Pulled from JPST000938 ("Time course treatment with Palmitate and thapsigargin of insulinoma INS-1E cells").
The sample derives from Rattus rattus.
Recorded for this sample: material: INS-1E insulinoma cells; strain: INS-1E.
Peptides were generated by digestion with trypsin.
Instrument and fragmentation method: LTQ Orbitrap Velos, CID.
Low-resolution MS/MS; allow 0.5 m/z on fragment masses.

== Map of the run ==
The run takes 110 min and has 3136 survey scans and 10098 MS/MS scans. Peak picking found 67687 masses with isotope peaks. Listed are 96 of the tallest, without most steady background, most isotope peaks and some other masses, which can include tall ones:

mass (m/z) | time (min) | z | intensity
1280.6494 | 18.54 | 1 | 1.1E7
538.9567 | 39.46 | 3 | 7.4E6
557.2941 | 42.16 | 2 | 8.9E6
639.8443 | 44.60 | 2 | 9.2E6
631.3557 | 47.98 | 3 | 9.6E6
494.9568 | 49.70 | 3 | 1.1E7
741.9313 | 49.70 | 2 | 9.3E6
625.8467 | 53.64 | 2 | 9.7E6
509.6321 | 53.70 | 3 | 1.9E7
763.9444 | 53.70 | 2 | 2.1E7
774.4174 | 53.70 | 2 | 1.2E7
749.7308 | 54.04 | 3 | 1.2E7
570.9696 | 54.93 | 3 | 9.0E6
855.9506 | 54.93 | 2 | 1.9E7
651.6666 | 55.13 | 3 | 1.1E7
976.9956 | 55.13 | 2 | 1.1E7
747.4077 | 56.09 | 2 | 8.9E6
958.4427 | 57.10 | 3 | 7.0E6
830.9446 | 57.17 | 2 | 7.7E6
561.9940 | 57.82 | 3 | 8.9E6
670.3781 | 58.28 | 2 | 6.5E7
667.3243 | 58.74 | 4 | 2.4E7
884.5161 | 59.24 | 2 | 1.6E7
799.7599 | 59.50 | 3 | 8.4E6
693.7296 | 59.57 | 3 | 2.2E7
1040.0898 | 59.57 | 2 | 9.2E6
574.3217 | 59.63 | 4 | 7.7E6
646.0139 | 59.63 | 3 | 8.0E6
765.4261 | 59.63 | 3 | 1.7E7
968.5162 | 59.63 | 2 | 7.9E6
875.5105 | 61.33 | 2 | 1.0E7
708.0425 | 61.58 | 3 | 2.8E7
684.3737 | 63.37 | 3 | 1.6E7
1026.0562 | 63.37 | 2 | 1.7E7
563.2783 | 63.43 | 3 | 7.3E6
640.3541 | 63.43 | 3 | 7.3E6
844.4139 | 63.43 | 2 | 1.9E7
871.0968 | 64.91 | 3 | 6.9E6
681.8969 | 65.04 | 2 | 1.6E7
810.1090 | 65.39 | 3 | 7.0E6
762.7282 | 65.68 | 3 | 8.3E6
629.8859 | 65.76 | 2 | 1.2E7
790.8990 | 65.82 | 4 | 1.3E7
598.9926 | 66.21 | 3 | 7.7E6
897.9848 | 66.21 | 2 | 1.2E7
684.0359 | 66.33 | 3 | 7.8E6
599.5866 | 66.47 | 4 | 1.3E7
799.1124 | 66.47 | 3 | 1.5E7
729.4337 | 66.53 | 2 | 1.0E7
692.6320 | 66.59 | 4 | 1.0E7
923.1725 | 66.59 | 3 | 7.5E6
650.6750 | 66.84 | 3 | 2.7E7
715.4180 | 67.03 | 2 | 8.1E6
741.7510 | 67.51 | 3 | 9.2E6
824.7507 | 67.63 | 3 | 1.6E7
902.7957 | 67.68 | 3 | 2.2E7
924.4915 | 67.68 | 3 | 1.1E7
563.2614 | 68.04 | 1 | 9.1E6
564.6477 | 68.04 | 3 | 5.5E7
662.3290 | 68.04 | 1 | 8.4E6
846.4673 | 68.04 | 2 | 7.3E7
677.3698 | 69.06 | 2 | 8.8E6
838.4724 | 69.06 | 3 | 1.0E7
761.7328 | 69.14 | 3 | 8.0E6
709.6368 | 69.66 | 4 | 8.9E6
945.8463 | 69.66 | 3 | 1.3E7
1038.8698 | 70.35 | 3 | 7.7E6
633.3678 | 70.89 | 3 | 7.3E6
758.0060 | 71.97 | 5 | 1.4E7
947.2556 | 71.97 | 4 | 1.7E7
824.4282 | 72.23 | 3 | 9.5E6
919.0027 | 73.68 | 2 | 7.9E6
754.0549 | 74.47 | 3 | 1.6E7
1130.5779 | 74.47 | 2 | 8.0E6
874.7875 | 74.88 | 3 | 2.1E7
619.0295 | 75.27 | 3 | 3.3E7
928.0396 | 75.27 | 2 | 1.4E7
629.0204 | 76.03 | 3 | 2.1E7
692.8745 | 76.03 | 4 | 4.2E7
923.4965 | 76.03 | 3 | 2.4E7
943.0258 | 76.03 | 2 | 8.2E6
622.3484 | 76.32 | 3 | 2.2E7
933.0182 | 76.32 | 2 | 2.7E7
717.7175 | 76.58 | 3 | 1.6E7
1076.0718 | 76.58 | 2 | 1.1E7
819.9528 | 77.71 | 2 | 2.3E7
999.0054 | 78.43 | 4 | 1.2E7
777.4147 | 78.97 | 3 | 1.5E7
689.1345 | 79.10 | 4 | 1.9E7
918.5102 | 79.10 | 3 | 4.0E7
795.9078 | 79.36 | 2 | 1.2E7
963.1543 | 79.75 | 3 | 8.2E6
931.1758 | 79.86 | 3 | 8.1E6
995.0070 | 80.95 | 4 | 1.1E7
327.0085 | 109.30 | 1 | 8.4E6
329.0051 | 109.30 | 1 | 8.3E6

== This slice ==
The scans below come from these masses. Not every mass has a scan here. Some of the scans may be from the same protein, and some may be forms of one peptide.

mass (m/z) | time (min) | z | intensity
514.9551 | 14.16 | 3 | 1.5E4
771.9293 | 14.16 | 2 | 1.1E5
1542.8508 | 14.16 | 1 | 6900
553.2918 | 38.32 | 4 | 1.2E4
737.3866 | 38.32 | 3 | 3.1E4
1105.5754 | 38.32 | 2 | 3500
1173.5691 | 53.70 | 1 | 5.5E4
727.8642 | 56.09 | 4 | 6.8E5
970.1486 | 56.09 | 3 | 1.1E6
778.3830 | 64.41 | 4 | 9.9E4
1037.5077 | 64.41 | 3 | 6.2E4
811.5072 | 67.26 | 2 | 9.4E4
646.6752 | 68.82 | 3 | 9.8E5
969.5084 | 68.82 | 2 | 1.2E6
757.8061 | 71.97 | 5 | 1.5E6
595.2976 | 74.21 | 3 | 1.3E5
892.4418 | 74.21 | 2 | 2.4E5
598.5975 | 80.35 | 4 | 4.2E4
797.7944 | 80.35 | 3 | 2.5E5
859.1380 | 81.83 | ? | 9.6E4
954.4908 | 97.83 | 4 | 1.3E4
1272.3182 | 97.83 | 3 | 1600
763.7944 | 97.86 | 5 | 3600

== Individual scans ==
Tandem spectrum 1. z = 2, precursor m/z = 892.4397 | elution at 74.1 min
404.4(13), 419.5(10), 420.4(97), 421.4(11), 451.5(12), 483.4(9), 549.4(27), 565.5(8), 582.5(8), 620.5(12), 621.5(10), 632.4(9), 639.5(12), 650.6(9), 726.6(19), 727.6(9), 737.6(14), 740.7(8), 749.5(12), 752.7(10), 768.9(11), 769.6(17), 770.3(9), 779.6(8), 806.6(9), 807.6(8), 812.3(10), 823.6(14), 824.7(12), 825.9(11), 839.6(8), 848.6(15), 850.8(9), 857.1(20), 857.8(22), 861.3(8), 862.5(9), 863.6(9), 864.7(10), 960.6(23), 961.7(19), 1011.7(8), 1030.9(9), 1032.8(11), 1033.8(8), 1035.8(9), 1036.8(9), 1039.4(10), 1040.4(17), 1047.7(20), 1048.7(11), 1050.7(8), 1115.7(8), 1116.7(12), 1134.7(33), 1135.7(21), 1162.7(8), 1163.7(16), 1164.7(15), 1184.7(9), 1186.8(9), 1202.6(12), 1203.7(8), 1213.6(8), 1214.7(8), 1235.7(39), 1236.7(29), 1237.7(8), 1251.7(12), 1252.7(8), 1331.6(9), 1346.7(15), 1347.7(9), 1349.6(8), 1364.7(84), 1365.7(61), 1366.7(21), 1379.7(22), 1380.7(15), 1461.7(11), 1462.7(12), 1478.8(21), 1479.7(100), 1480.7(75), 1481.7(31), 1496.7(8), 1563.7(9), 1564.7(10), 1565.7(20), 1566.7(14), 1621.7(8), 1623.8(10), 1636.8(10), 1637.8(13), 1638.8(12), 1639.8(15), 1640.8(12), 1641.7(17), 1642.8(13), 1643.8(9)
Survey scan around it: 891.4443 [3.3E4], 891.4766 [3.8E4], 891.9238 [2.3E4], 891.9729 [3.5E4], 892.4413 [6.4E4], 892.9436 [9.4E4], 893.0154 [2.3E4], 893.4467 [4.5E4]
Annotated peaks: y(4) 582.5, y(6) 726.6, y(8) 960.6, y(9) 1047.7, y(10) 1134.7, y(11) 1235.7, y(12) 1364.7, b(1) 420.4, b(2) 549.4, b(3) 650.6, b(8) 1115.7, b(9) 1202.6, b(11) 1496.7, y(4)-17 565.5, y(12)-18 1346.7, b(3)-18 632.4, b(5)-18 806.6, b(9)-18 1184.7, b(11)-18 1478.8, b(1) iso1 421.4, y(6) iso1 727.6, y(9) iso1 1048.7, y(10) iso1 1135.7, b(9) iso1 1203.7, y(11) iso1 1236.7, y(12) iso1 1365.7
Proposed sequence: (itraq8)-DETSSSFGSFFLR
How sure: near certain

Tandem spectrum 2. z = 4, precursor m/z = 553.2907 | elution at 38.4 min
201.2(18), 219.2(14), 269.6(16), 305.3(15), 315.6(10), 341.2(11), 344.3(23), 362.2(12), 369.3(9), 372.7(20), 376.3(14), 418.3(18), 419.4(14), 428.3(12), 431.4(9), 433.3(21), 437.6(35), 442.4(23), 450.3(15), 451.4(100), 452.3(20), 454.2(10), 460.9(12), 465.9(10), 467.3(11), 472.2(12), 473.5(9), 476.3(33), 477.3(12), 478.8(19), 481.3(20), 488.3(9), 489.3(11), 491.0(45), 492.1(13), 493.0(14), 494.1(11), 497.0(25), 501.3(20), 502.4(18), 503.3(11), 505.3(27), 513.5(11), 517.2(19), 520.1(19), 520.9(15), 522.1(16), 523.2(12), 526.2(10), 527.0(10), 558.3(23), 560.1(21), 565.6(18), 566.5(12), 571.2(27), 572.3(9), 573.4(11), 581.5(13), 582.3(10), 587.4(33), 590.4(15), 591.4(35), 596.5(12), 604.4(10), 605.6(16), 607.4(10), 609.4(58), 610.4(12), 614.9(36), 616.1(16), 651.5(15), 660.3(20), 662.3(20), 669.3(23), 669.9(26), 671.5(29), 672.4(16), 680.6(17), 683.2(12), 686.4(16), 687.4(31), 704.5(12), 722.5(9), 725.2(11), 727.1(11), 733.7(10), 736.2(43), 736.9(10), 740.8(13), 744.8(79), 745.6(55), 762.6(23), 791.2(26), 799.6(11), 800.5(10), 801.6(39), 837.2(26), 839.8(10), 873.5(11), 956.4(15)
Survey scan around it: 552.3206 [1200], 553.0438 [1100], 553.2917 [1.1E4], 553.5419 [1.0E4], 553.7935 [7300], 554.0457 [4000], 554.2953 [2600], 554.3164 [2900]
Annotated peaks: y(1) 451.4, y(3) 609.4, y(4) 722.5, y(8)^2 605.6, y(11)^2 762.6, y(12)^2 791.2, b(1) 362.2, b(3) 476.3, b(6) 687.4, b(8) 873.5, b(8)^2 437.6, b(9)^2 501.3, b(12)^2 680.6, b(13)^2 744.8, b(14)^2 801.6, b(15)^2 837.2, y(3)-18 591.4, y(4)-18 704.5, b(13)-18^2 736.2, y(1) iso1 452.3, b(3) iso1 477.3, y(3) iso1 610.4
Proposed sequence: (itraq8)-GGGGPGGEQETQELASK(itraq8)
How sure: near certain

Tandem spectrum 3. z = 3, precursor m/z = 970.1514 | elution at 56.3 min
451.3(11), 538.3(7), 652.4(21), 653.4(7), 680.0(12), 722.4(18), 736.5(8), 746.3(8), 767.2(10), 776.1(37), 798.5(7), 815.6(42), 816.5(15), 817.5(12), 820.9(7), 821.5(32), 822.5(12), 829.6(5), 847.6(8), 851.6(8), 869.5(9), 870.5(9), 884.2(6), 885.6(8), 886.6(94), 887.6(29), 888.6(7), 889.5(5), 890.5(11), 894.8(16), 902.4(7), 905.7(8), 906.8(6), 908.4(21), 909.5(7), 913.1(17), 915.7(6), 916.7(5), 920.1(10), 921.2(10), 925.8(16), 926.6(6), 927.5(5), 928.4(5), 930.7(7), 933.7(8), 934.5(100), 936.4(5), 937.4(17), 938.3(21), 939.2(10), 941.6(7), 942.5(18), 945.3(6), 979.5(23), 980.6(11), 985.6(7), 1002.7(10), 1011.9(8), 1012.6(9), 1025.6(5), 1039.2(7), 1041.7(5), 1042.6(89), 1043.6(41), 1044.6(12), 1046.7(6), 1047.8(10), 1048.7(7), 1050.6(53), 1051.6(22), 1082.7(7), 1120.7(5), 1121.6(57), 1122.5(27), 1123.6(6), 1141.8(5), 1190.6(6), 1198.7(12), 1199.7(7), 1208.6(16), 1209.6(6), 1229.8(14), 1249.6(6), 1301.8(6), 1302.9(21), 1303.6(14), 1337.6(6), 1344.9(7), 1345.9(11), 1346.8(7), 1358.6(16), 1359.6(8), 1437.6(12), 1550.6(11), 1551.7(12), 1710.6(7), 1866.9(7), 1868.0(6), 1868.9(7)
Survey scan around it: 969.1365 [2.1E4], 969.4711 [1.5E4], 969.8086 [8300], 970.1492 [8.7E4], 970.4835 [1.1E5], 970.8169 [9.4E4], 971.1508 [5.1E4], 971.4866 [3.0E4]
Annotated peaks: y(1) 451.3, y(2) 538.3, y(3) 652.4, y(4) 815.6, y(5) 886.6, y(6) 985.6, y(7) 1042.6, y(8) 1141.8, y(9) 1198.7, y(10)^2 680.0, y(11)^2 736.5, y(14)^2 894.8, b(4) 722.4, b(5) 821.5, b(6) 908.4, b(7) 979.5, b(8) 1050.6, b(9) 1121.6, b(10) 1208.6, b(12) 1437.6, b(13) 1550.6, b(13)^2 776.1, b(16) 1866.9, b(19)^2 1047.8, b(22)^2 1229.8, y(4)-17 798.5, y(5)-17 869.5, y(7)-17 1025.6, y(14)-18^2 885.6, b(6)-18 890.5, b(10)-18 1190.6, b(13)-18^2 767.2, y(3) iso1 653.4, y(4) iso1 816.5, b(5) iso1 822.5, y(5) iso1 887.6, b(6) iso1 909.5, b(7) iso1 980.6, y(7) iso1 1043.6, b(8) iso1 1051.6, b(9) iso1 1122.5, y(9) iso1 1199.7, b(10) iso1 1209.6, b(13) iso1 1551.7, b(16) iso1 1868.0
Proposed sequence: (itraq8)-C(cam)AGEVSAAASNN(deam)IC(cam)GVGVAYNSK(itraq8)
How sure: toss-up
Could also be: (itraq8)-C(cam)AGEVSAAASN(deam)NIC(cam)GVGVAYNSK(itraq8) (toss-up)
The peaks do not settle the modification site.

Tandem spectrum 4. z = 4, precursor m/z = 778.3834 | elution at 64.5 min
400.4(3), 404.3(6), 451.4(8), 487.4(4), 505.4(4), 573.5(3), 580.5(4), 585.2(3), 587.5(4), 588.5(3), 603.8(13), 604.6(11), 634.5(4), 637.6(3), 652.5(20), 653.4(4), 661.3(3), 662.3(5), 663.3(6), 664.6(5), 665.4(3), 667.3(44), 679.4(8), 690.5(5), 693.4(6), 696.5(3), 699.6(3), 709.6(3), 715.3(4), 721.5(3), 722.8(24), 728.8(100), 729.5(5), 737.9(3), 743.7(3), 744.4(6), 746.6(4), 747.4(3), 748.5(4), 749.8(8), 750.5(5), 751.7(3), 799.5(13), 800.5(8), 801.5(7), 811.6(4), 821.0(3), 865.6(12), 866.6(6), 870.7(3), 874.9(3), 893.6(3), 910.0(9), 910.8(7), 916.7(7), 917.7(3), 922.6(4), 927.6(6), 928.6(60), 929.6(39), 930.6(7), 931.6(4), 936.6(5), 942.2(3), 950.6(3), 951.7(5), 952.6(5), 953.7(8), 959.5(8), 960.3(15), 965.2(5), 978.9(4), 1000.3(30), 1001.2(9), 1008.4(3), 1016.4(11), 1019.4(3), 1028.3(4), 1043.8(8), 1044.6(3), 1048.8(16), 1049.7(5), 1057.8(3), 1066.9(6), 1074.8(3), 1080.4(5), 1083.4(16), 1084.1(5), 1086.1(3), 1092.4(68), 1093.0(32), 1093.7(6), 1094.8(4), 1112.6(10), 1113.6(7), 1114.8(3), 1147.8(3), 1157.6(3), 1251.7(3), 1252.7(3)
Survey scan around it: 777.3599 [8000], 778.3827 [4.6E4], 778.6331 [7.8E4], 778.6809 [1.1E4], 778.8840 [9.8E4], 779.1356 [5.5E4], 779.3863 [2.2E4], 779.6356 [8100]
Annotated peaks: y(3) 451.4, y(12)^2 865.6, y(15)^2 1000.3, y(15)^3 667.3, y(17)^2 1092.4, y(17)^3 728.8, b(1) 404.3, b(2) 505.4, b(3) 652.5, b(4) 799.5, b(5) 928.6, b(7) 1112.6, b(2)-18 487.4, b(3) iso1 653.4, b(4) iso1 800.5, b(5) iso1 929.6, b(7) iso1 1113.6
Proposed sequence: (itraq8)-VTFFEPSPGDENGTSNK(itraq8)EDEFR
How sure: near certain

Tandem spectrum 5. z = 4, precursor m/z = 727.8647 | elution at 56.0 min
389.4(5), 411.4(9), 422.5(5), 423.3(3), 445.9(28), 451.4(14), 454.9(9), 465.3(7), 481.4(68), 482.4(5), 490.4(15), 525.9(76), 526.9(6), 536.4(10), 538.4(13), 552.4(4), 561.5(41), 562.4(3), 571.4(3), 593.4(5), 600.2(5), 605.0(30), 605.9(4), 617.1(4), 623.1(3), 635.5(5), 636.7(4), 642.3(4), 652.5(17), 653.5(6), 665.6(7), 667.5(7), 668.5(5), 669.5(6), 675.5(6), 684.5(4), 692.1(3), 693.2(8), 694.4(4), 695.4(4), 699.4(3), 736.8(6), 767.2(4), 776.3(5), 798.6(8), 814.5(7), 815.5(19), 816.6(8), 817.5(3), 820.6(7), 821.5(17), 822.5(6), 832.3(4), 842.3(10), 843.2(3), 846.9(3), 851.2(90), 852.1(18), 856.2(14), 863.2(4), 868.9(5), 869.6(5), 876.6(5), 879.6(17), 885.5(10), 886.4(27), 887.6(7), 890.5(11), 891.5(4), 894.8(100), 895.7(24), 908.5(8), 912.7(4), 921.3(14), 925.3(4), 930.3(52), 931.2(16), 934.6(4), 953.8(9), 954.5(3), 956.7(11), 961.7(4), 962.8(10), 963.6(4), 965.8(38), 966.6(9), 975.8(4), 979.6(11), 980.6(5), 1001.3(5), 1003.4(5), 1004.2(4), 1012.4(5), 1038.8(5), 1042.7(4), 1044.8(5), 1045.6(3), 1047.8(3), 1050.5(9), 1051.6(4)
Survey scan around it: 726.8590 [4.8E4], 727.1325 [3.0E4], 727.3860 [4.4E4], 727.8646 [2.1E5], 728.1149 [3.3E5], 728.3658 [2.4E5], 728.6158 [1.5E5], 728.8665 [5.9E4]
Annotated peaks: y(1) 451.4, y(2) 538.4, y(3) 652.5, y(4) 815.5, y(7) 1042.7, y(13)^2 851.2, y(14)^2 894.8, y(15)^2 930.3, y(16)^2 965.8, b(1) 465.3, b(2) 536.4, b(3) 593.4, b(5) 821.5, b(6) 908.5, b(7) 979.6, b(8) 1050.5, b(8)^2 525.9, b(9)^2 561.5, b(10)^2 605.0, b(14)^2 856.2, b(17)^2 962.8, y(16)-18^2 956.7, b(6)-18 890.5, y(3) iso1 653.5, y(4) iso1 816.6, b(5) iso1 822.5, b(6)-18 iso1 891.5, b(7) iso1 980.6, b(8) iso1 1051.6
Proposed sequence: (itraq8)-C(cam)AGEVSAAASNN(deam)IC(cam)GVGVAYNSK(itraq8)
How sure: toss-up
Could also be: (itraq8)-C(cam)AGEVSAAASN(deam)NIC(cam)GVGVAYNSK(itraq8) (toss-up)
The peaks do not settle the modification site.

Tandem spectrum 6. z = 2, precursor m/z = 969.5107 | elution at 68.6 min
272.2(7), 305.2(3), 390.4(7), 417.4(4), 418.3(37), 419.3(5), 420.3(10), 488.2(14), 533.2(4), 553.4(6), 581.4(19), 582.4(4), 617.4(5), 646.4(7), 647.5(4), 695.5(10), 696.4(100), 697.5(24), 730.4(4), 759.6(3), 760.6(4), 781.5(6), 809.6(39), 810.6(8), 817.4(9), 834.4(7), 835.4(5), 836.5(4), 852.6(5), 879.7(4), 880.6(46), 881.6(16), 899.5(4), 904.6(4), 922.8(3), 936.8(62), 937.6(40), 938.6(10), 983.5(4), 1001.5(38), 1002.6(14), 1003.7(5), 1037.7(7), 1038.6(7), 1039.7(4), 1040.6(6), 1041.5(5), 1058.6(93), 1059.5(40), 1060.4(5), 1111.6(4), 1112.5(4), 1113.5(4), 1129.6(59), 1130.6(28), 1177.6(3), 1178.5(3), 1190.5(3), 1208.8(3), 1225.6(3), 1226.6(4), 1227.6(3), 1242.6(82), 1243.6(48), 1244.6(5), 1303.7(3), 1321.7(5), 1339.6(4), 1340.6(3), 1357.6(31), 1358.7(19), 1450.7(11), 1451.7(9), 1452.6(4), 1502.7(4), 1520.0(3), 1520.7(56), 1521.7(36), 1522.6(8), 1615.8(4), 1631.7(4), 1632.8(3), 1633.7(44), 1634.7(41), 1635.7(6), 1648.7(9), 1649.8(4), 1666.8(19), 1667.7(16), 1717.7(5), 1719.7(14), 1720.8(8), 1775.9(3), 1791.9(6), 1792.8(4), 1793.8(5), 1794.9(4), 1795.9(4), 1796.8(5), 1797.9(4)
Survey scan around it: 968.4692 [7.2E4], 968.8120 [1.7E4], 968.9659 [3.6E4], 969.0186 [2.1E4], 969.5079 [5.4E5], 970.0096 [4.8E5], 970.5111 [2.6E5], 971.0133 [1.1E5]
Annotated peaks: y(2) 272.2, y(4) 488.2, y(5) 617.4, y(6) 730.4, y(7) 817.4, y(8) 904.6, y(9) 1001.5, y(10) 1058.6, y(11) 1129.6, y(12) 1242.6, y(13) 1357.6, y(14) 1520.7, b(1) 418.3, b(2) 581.4, b(3) 696.4, b(4) 809.6, b(5) 880.6, b(9) 1208.8, b(10) 1321.7, b(11) 1450.7, b(13) 1666.8, y(9)-18 983.5, y(10)-18 1040.6, y(11)-18 1111.6, y(11)-17 1112.5, y(12)-17 1225.6, y(13)-18 1339.6, y(14)-18 1502.7, b(10)-18 1303.7, a(1) 390.4, a(2) 553.4, a(4) 781.5, a(5) 852.6, b(1) iso1 419.3, b(2) iso1 582.4, b(3) iso1 697.5, b(4) iso1 810.6, b(5) iso1 881.6, y(9) iso1 1002.6, y(10) iso1 1059.5, y(11) iso1 1130.6, y(12) iso1 1243.6, y(13) iso1 1358.7, b(11) iso1 1451.7, y(14) iso1 1521.7, b(13) iso1 1667.7
Proposed sequence: (itraq8)-LYDLAGPSSLESEPR
How sure: near certain

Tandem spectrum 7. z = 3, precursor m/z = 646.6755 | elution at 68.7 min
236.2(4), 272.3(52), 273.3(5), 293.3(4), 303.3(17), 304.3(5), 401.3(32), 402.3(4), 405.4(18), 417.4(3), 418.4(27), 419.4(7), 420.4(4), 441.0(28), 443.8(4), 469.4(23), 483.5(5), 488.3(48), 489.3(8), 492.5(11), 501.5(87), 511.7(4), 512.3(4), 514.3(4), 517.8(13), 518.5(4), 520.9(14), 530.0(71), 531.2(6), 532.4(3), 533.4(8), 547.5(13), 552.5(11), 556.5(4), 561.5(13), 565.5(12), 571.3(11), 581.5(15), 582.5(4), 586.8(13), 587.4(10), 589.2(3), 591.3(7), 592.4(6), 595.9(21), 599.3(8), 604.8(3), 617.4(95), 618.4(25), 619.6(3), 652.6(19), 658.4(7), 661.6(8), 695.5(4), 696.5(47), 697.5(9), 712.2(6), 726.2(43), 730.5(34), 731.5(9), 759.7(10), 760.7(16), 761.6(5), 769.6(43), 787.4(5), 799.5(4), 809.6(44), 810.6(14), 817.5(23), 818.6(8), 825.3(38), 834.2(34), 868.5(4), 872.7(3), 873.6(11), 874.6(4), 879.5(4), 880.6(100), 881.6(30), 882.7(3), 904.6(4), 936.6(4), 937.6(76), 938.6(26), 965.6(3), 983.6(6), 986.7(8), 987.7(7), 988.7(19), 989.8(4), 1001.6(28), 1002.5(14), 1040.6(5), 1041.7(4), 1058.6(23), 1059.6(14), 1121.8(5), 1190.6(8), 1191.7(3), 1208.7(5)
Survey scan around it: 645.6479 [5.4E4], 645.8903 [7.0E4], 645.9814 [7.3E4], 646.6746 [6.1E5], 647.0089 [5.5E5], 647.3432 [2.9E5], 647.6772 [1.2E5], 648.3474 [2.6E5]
Same neutral mass as scan 6, at another charge and at about the same time. Shared peaks include that scan's y(2), y(4), y(5), y(6), y(7), y(8), y(9) and y(10).
Annotated peaks: y(2) 272.3, y(3) 401.3, y(4) 488.3, y(5) 617.4, y(6) 730.5, y(7) 817.5, y(8) 904.6, y(9) 1001.6, y(9)^2 501.5, y(10) 1058.6, y(10)^2 530.0, y(11)^2 565.5, b(1) 418.4, b(2) 581.5, b(3) 696.5, b(4) 809.6, b(5) 880.6, b(5)^2 441.0, b(6) 937.6, b(6)^2 469.4, b(7)^2 517.8, b(8) 1121.8, b(8)^2 561.5, b(9) 1208.7, b(10)^2 661.6, b(11)^2 726.2, b(12)^2 769.6, b(13)^2 834.2, y(5)-18 599.3, y(7)-18 799.5, y(9)-18 983.6, y(9)-18^2 492.5, y(10)-18 1040.6, y(10)-18^2 520.9, b(8)-18^2 552.5, b(9)-18^2 595.9, b(10)-18^2 652.6, b(13)-18^2 825.3, b(14)-18^2 873.6, b(12)-18^2 or y(14)^2 760.7, y(3) iso1 402.3, b(1) iso1 419.4, y(4) iso1 489.3, b(2) iso1 582.5, y(5) iso1 618.4, b(3) iso1 697.5, y(6) iso1 731.5, b(4) iso1 810.6, y(7) iso1 818.6, b(5) iso1 881.6, b(6) iso1 938.6, y(9) iso1 1002.5, y(10)-18 iso1 1041.7, y(10) iso1 1059.6
Proposed sequence: (itraq8)-LYDLAGPSSLESEPR
How sure: near certain

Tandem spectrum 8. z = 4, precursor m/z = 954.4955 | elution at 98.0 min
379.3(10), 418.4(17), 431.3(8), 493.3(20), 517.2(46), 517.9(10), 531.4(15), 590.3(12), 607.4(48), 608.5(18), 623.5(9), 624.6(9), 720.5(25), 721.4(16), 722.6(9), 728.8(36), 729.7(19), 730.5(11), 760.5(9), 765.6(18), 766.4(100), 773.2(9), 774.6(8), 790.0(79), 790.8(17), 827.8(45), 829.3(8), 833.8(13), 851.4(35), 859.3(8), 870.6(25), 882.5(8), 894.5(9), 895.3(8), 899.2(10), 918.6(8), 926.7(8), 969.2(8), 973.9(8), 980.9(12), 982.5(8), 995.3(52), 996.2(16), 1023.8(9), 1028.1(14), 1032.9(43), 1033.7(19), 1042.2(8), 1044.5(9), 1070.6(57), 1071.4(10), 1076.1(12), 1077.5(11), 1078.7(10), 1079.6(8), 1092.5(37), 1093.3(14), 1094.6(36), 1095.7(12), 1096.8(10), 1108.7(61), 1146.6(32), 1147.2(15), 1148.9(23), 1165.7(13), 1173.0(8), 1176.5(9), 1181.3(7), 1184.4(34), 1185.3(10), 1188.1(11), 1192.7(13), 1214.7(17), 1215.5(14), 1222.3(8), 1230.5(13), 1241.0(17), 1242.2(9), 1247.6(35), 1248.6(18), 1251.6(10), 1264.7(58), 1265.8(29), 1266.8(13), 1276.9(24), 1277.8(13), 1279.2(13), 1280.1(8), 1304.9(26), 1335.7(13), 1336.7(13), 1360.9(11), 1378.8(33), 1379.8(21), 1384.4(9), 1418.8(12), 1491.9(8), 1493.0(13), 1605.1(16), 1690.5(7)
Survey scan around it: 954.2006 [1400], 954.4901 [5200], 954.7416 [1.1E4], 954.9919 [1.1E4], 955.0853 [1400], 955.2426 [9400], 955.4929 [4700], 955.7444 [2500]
Annotated peaks: y(3) 379.3, y(4) 493.3, y(5) 607.4, y(6) 720.5, y(9) 1094.6, y(11) 1264.7, y(12) 1335.7, y(23)^2 1214.7, b(4)^2 431.3, b(5) 918.6, b(6)^2 517.2, b(8)^2 623.5, b(12)^2 765.6, b(18)^2 1092.5, b(18)^3 728.8, b(19)^2 1148.9, b(19)^3 766.4, b(20)^2 1184.4, b(20)^3 790.0, b(21)^3 827.8, b(22)^3 851.4, b(23)^2 1304.9, b(26)^2 1491.9, b(26)^3 995.3, b(27)^3 1032.9, b(28)^2 1605.1, b(28)^3 1070.6, b(29)^3 1108.7, b(30)^3 1146.6, y(5)-17 590.3, y(9)-17 1077.5, y(5) iso1 608.5, y(9) iso1 1095.7, y(11) iso1 1265.8, y(12) iso1 1336.7
Proposed sequence: (itraq8)-RREDGDPDAAAAPLQDAELALAGINM(ox)LLNNGFR
How sure: very likely

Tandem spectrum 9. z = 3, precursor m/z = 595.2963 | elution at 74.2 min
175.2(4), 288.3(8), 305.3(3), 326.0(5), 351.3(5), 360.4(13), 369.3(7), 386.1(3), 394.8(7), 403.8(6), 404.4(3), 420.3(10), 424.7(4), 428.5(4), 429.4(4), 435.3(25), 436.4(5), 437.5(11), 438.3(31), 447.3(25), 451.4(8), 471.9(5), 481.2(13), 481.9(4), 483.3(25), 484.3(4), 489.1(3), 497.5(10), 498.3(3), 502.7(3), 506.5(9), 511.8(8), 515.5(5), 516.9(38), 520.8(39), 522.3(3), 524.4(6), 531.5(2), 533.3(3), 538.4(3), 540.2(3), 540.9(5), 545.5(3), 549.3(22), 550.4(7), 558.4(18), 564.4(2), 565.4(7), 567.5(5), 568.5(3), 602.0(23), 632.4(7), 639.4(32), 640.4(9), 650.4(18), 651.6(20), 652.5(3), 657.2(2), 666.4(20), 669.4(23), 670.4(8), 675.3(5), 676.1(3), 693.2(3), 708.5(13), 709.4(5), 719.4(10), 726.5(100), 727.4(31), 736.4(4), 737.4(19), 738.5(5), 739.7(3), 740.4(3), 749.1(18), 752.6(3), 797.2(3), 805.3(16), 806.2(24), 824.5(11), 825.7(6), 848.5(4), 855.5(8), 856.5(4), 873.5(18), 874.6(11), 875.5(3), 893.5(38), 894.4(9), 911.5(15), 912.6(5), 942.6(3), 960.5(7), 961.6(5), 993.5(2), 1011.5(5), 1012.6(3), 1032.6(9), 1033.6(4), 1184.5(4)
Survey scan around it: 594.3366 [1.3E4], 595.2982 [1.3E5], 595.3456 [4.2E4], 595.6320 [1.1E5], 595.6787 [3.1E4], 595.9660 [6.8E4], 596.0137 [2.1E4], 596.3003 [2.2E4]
The same neutral mass as scan 1, at another charge and at about the same time. Shared peaks include that scan's b(1), b(2), b(3), y(6) and y(8).
Annotated peaks: y(1) 175.2, y(2) 288.3, y(3) 435.3, y(5) 669.4, y(6) 726.5, y(7) 873.5, y(7)^2 437.5, y(8) 960.5, y(8)^2 481.2, y(9)^2 524.4, b(1) 420.3, b(2) 549.3, b(3) 650.4, b(4) 737.4, b(5) 824.5, b(6) 911.5, b(8)^2 558.4, b(9)^2 602.0, b(11)^2 749.1, b(12)^2 805.3, y(4)-17 565.4, y(6)-18 708.5, y(7)-18 855.5, b(3)-18 632.4, b(4)-18 719.4, b(6)-18 893.5, b(6)-18^2 447.3, b(7)-18^2 520.8, b(10)-18^2 666.4, y(3) iso1 436.4, b(2) iso1 550.4, y(5) iso1 670.4, y(6)-18 iso1 709.4, y(6) iso1 727.4, b(4) iso1 738.5, y(7)-18 iso1 856.5, y(7) iso1 874.6, b(6)-18 iso1 894.4, b(6) iso1 912.6, y(8) iso1 961.6
Proposed sequence: (itraq8)-DETSSSFGSFFLR
How sure: near certain

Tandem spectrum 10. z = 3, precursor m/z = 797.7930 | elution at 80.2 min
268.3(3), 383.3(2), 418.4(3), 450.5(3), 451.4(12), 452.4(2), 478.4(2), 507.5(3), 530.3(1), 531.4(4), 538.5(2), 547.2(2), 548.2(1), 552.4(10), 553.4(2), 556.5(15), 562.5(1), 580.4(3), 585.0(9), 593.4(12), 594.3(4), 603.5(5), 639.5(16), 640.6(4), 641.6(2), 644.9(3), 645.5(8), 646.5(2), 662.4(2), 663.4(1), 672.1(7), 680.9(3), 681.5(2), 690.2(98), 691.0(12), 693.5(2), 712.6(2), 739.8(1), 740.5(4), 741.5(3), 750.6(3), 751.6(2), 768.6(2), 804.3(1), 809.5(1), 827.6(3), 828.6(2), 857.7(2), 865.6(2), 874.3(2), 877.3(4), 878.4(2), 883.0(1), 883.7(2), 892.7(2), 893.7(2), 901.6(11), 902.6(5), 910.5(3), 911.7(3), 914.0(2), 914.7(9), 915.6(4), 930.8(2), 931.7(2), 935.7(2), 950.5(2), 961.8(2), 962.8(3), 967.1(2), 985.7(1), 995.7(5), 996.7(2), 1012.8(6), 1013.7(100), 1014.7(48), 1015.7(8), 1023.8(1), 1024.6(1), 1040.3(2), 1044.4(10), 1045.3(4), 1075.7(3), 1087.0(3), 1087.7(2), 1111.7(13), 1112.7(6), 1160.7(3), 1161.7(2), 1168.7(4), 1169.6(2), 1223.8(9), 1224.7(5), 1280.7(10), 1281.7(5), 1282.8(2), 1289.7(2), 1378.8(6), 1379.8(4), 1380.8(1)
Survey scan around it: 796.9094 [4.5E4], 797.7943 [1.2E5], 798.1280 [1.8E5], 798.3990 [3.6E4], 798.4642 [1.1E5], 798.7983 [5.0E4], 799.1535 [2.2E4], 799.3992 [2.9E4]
Annotated peaks: y(1) 451.4, y(2) 552.4, y(3) 639.5, y(5) 901.6, y(6) 1014.7, y(7) 1111.7, y(8) 1168.7, y(8)^2 585.0, y(10) 1378.8, y(10)^2 690.2, b(1) 418.4, b(2) 531.4, b(3) 645.5, b(6) 914.7, b(7) 1013.7, b(9) 1223.8, b(10) 1280.7, b(7)-18 995.7, b(9)-18^2 603.5, y(1) iso1 452.4, y(2) iso1 553.4, y(3) iso1 640.6, b(3) iso1 646.5, y(5) iso1 902.6, b(6) iso1 915.6, y(6) iso1 1015.7, y(7) iso1 1112.7, y(8) iso1 1169.6, b(9) iso1 1224.7, y(10) iso1 1379.8
Proposed sequence: (itraq8)-ILNPDGVPLGPLDFSTK(itraq8)
How sure: near certain

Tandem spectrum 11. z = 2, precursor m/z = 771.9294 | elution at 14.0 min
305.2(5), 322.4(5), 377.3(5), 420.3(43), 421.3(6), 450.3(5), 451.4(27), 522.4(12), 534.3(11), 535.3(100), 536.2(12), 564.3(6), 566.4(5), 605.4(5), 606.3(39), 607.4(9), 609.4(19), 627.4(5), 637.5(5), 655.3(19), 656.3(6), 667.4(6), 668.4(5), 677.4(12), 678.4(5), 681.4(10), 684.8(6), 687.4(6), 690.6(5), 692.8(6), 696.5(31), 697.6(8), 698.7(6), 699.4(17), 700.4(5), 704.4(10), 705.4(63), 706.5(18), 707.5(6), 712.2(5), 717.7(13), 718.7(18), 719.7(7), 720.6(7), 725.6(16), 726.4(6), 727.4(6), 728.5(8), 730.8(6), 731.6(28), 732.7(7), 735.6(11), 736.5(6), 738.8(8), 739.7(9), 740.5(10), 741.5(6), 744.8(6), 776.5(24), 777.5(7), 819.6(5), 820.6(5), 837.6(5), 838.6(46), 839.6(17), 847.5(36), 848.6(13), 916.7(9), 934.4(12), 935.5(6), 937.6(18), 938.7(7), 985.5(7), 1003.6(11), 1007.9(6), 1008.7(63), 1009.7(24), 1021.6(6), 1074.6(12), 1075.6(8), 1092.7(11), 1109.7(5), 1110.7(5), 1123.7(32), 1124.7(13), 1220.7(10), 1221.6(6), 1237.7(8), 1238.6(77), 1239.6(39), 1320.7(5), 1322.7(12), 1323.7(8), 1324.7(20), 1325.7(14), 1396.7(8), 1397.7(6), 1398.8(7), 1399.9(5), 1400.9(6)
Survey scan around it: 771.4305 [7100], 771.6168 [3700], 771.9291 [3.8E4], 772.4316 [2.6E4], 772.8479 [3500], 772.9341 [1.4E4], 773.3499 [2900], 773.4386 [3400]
Annotated peaks: y(1) 451.4, y(2) 522.4, y(3) 609.4, y(4) 696.5, y(6) 838.6, y(7) 937.6, y(8) 1008.7, y(9) 1123.7, b(1) 420.3, b(2) 535.3, b(3) 606.3, b(4) 705.4, b(5) 776.5, b(6) 847.5, b(7) 934.4, b(8) 1021.6, b(9) 1092.7, b(4)-18 687.4, b(8)-18 1003.6, b(9)-18 1074.6, a(4) 677.4, b(1) iso1 421.3, b(2) iso1 536.2, b(3) iso1 607.4, y(4) iso1 697.6, b(4) iso1 706.5, b(5) iso1 777.5, y(6) iso1 839.6, b(6) iso1 848.6, b(7) iso1 935.5, y(7) iso1 938.7, y(8) iso1 1009.7, b(9)-18 iso1 1075.6, y(9) iso1 1124.7
Proposed sequence: (itraq8)-DDAVAASSAK(itraq8)
How sure: near certain

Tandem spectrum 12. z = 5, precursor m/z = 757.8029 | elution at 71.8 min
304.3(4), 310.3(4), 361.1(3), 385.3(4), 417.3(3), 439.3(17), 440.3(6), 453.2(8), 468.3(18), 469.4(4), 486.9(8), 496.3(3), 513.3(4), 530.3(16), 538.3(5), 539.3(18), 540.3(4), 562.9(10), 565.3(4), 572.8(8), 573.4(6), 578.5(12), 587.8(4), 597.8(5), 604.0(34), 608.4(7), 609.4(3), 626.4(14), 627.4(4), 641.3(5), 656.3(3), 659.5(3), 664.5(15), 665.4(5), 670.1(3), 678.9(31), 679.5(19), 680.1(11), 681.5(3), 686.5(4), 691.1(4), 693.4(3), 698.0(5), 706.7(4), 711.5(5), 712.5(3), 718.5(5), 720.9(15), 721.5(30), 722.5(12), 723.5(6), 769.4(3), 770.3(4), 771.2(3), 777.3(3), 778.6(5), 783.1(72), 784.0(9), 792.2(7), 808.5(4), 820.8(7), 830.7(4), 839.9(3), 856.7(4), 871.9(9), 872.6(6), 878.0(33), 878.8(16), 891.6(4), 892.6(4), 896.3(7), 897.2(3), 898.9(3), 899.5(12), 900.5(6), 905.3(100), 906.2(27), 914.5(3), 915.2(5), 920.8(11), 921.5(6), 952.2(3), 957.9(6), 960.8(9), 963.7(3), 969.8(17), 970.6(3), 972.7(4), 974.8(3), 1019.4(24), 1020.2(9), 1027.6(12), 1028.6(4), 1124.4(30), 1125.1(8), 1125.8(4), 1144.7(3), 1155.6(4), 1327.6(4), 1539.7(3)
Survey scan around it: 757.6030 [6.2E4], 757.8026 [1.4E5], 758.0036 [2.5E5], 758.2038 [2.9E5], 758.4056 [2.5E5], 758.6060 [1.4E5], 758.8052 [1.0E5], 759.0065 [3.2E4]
Annotated peaks: y(5) 972.7, y(5)^2 486.9, y(7) 1144.7, y(9)^2 678.9, y(13)^2 905.3, y(14)^2 969.8, y(15)^2 1019.4, y(15)^3 680.1, y(17)^2 1124.4, y(18)^3 783.1, b(1) 468.3, b(2) 539.3, b(3) 626.4, b(5) 899.5, b(6) 1027.6, b(7) 1155.6, b(7)^2 578.5, y(14)-18^2 960.8, b(3)-18 608.4, b(4)-18 721.5, y(21)-18^3 or y(21)-17^3 871.9, b(1) iso1 469.4, b(2) iso1 540.3, b(3)-18 iso1 609.4, b(3) iso1 627.4, b(4)-18 iso1 722.5, b(5) iso1 900.5, b(6) iso1 1028.6
Proposed sequence: (itraq8)-YASIC(cam)QQNGIVPIVEPEILPDGDHDLK(itraq8)R
How sure: very likely

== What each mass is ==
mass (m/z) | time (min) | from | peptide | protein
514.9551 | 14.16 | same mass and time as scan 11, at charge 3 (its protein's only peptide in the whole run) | (itraq8)-DDAVAASSAK(itraq8) | Diaph1 (rests on one peptide)
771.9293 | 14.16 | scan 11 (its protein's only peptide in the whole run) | (itraq8)-DDAVAASSAK(itraq8) | Diaph1 (rests on one peptide)
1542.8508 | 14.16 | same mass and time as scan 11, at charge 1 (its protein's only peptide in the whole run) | (itraq8)-DDAVAASSAK(itraq8) | Diaph1 (rests on one peptide)
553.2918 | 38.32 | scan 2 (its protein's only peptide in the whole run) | (itraq8)-GGGGPGGEQETQELASK(itraq8) | Purb (rests on one peptide)
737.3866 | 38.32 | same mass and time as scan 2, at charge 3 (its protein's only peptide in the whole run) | (itraq8)-GGGGPGGEQETQELASK(itraq8) | Purb (rests on one peptide)
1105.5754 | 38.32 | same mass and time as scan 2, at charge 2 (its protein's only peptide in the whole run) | (itraq8)-GGGGPGGEQETQELASK(itraq8) | Purb (rests on one peptide)
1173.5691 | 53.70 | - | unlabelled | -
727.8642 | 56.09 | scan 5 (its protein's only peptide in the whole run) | (itraq8)-C(cam)AGEVSAAASNN(deam)IC(cam)GVGVAYNSK(itraq8) (site uncertain) | Pcsk2 (rests on one peptide)
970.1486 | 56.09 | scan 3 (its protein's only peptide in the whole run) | (itraq8)-C(cam)AGEVSAAASNN(deam)IC(cam)GVGVAYNSK(itraq8) (site uncertain) | Pcsk2 (rests on one peptide)
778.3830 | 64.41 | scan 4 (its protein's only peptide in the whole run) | (itraq8)-VTFFEPSPGDENGTSNK(itraq8)EDEFR | Stau1 (rests on one peptide)
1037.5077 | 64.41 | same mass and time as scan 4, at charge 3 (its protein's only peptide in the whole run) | (itraq8)-VTFFEPSPGDENGTSNK(itraq8)EDEFR | Stau1 (rests on one peptide)
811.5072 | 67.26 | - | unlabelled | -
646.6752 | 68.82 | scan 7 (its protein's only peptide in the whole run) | (itraq8)-LYDLAGPSSLESEPR | Arfgef3 (rests on one peptide)
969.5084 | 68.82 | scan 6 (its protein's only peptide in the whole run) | (itraq8)-LYDLAGPSSLESEPR | Arfgef3 (rests on one peptide)
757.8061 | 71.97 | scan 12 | (itraq8)-YASIC(cam)QQNGIVPIVEPEILPDGDHDLK(itraq8)R | Aldoa (or a close relative)
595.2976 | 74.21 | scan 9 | (itraq8)-DETSSSFGSFFLR | Lrpprc
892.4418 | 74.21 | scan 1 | (itraq8)-DETSSSFGSFFLR | Lrpprc
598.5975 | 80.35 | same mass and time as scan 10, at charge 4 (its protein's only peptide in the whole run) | (itraq8)-ILNPDGVPLGPLDFSTK(itraq8) | Vrk2 (rests on one peptide)
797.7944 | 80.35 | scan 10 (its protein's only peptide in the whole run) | (itraq8)-ILNPDGVPLGPLDFSTK(itraq8) | Vrk2 (rests on one peptide)
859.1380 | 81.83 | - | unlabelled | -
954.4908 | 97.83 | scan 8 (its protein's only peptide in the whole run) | (itraq8)-RREDGDPDAAAAPLQDAELALAGINM(ox)LLNNGFR | Ttc39c (rests on one peptide)
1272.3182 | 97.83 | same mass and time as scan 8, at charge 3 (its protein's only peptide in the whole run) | (itraq8)-RREDGDPDAAAAPLQDAELALAGINM(ox)LLNNGFR | Ttc39c (rests on one peptide)
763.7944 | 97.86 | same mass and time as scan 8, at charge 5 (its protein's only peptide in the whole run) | (itraq8)-RREDGDPDAAAAPLQDAELALAGINM(ox)LLNNGFR | Ttc39c (rests on one peptide)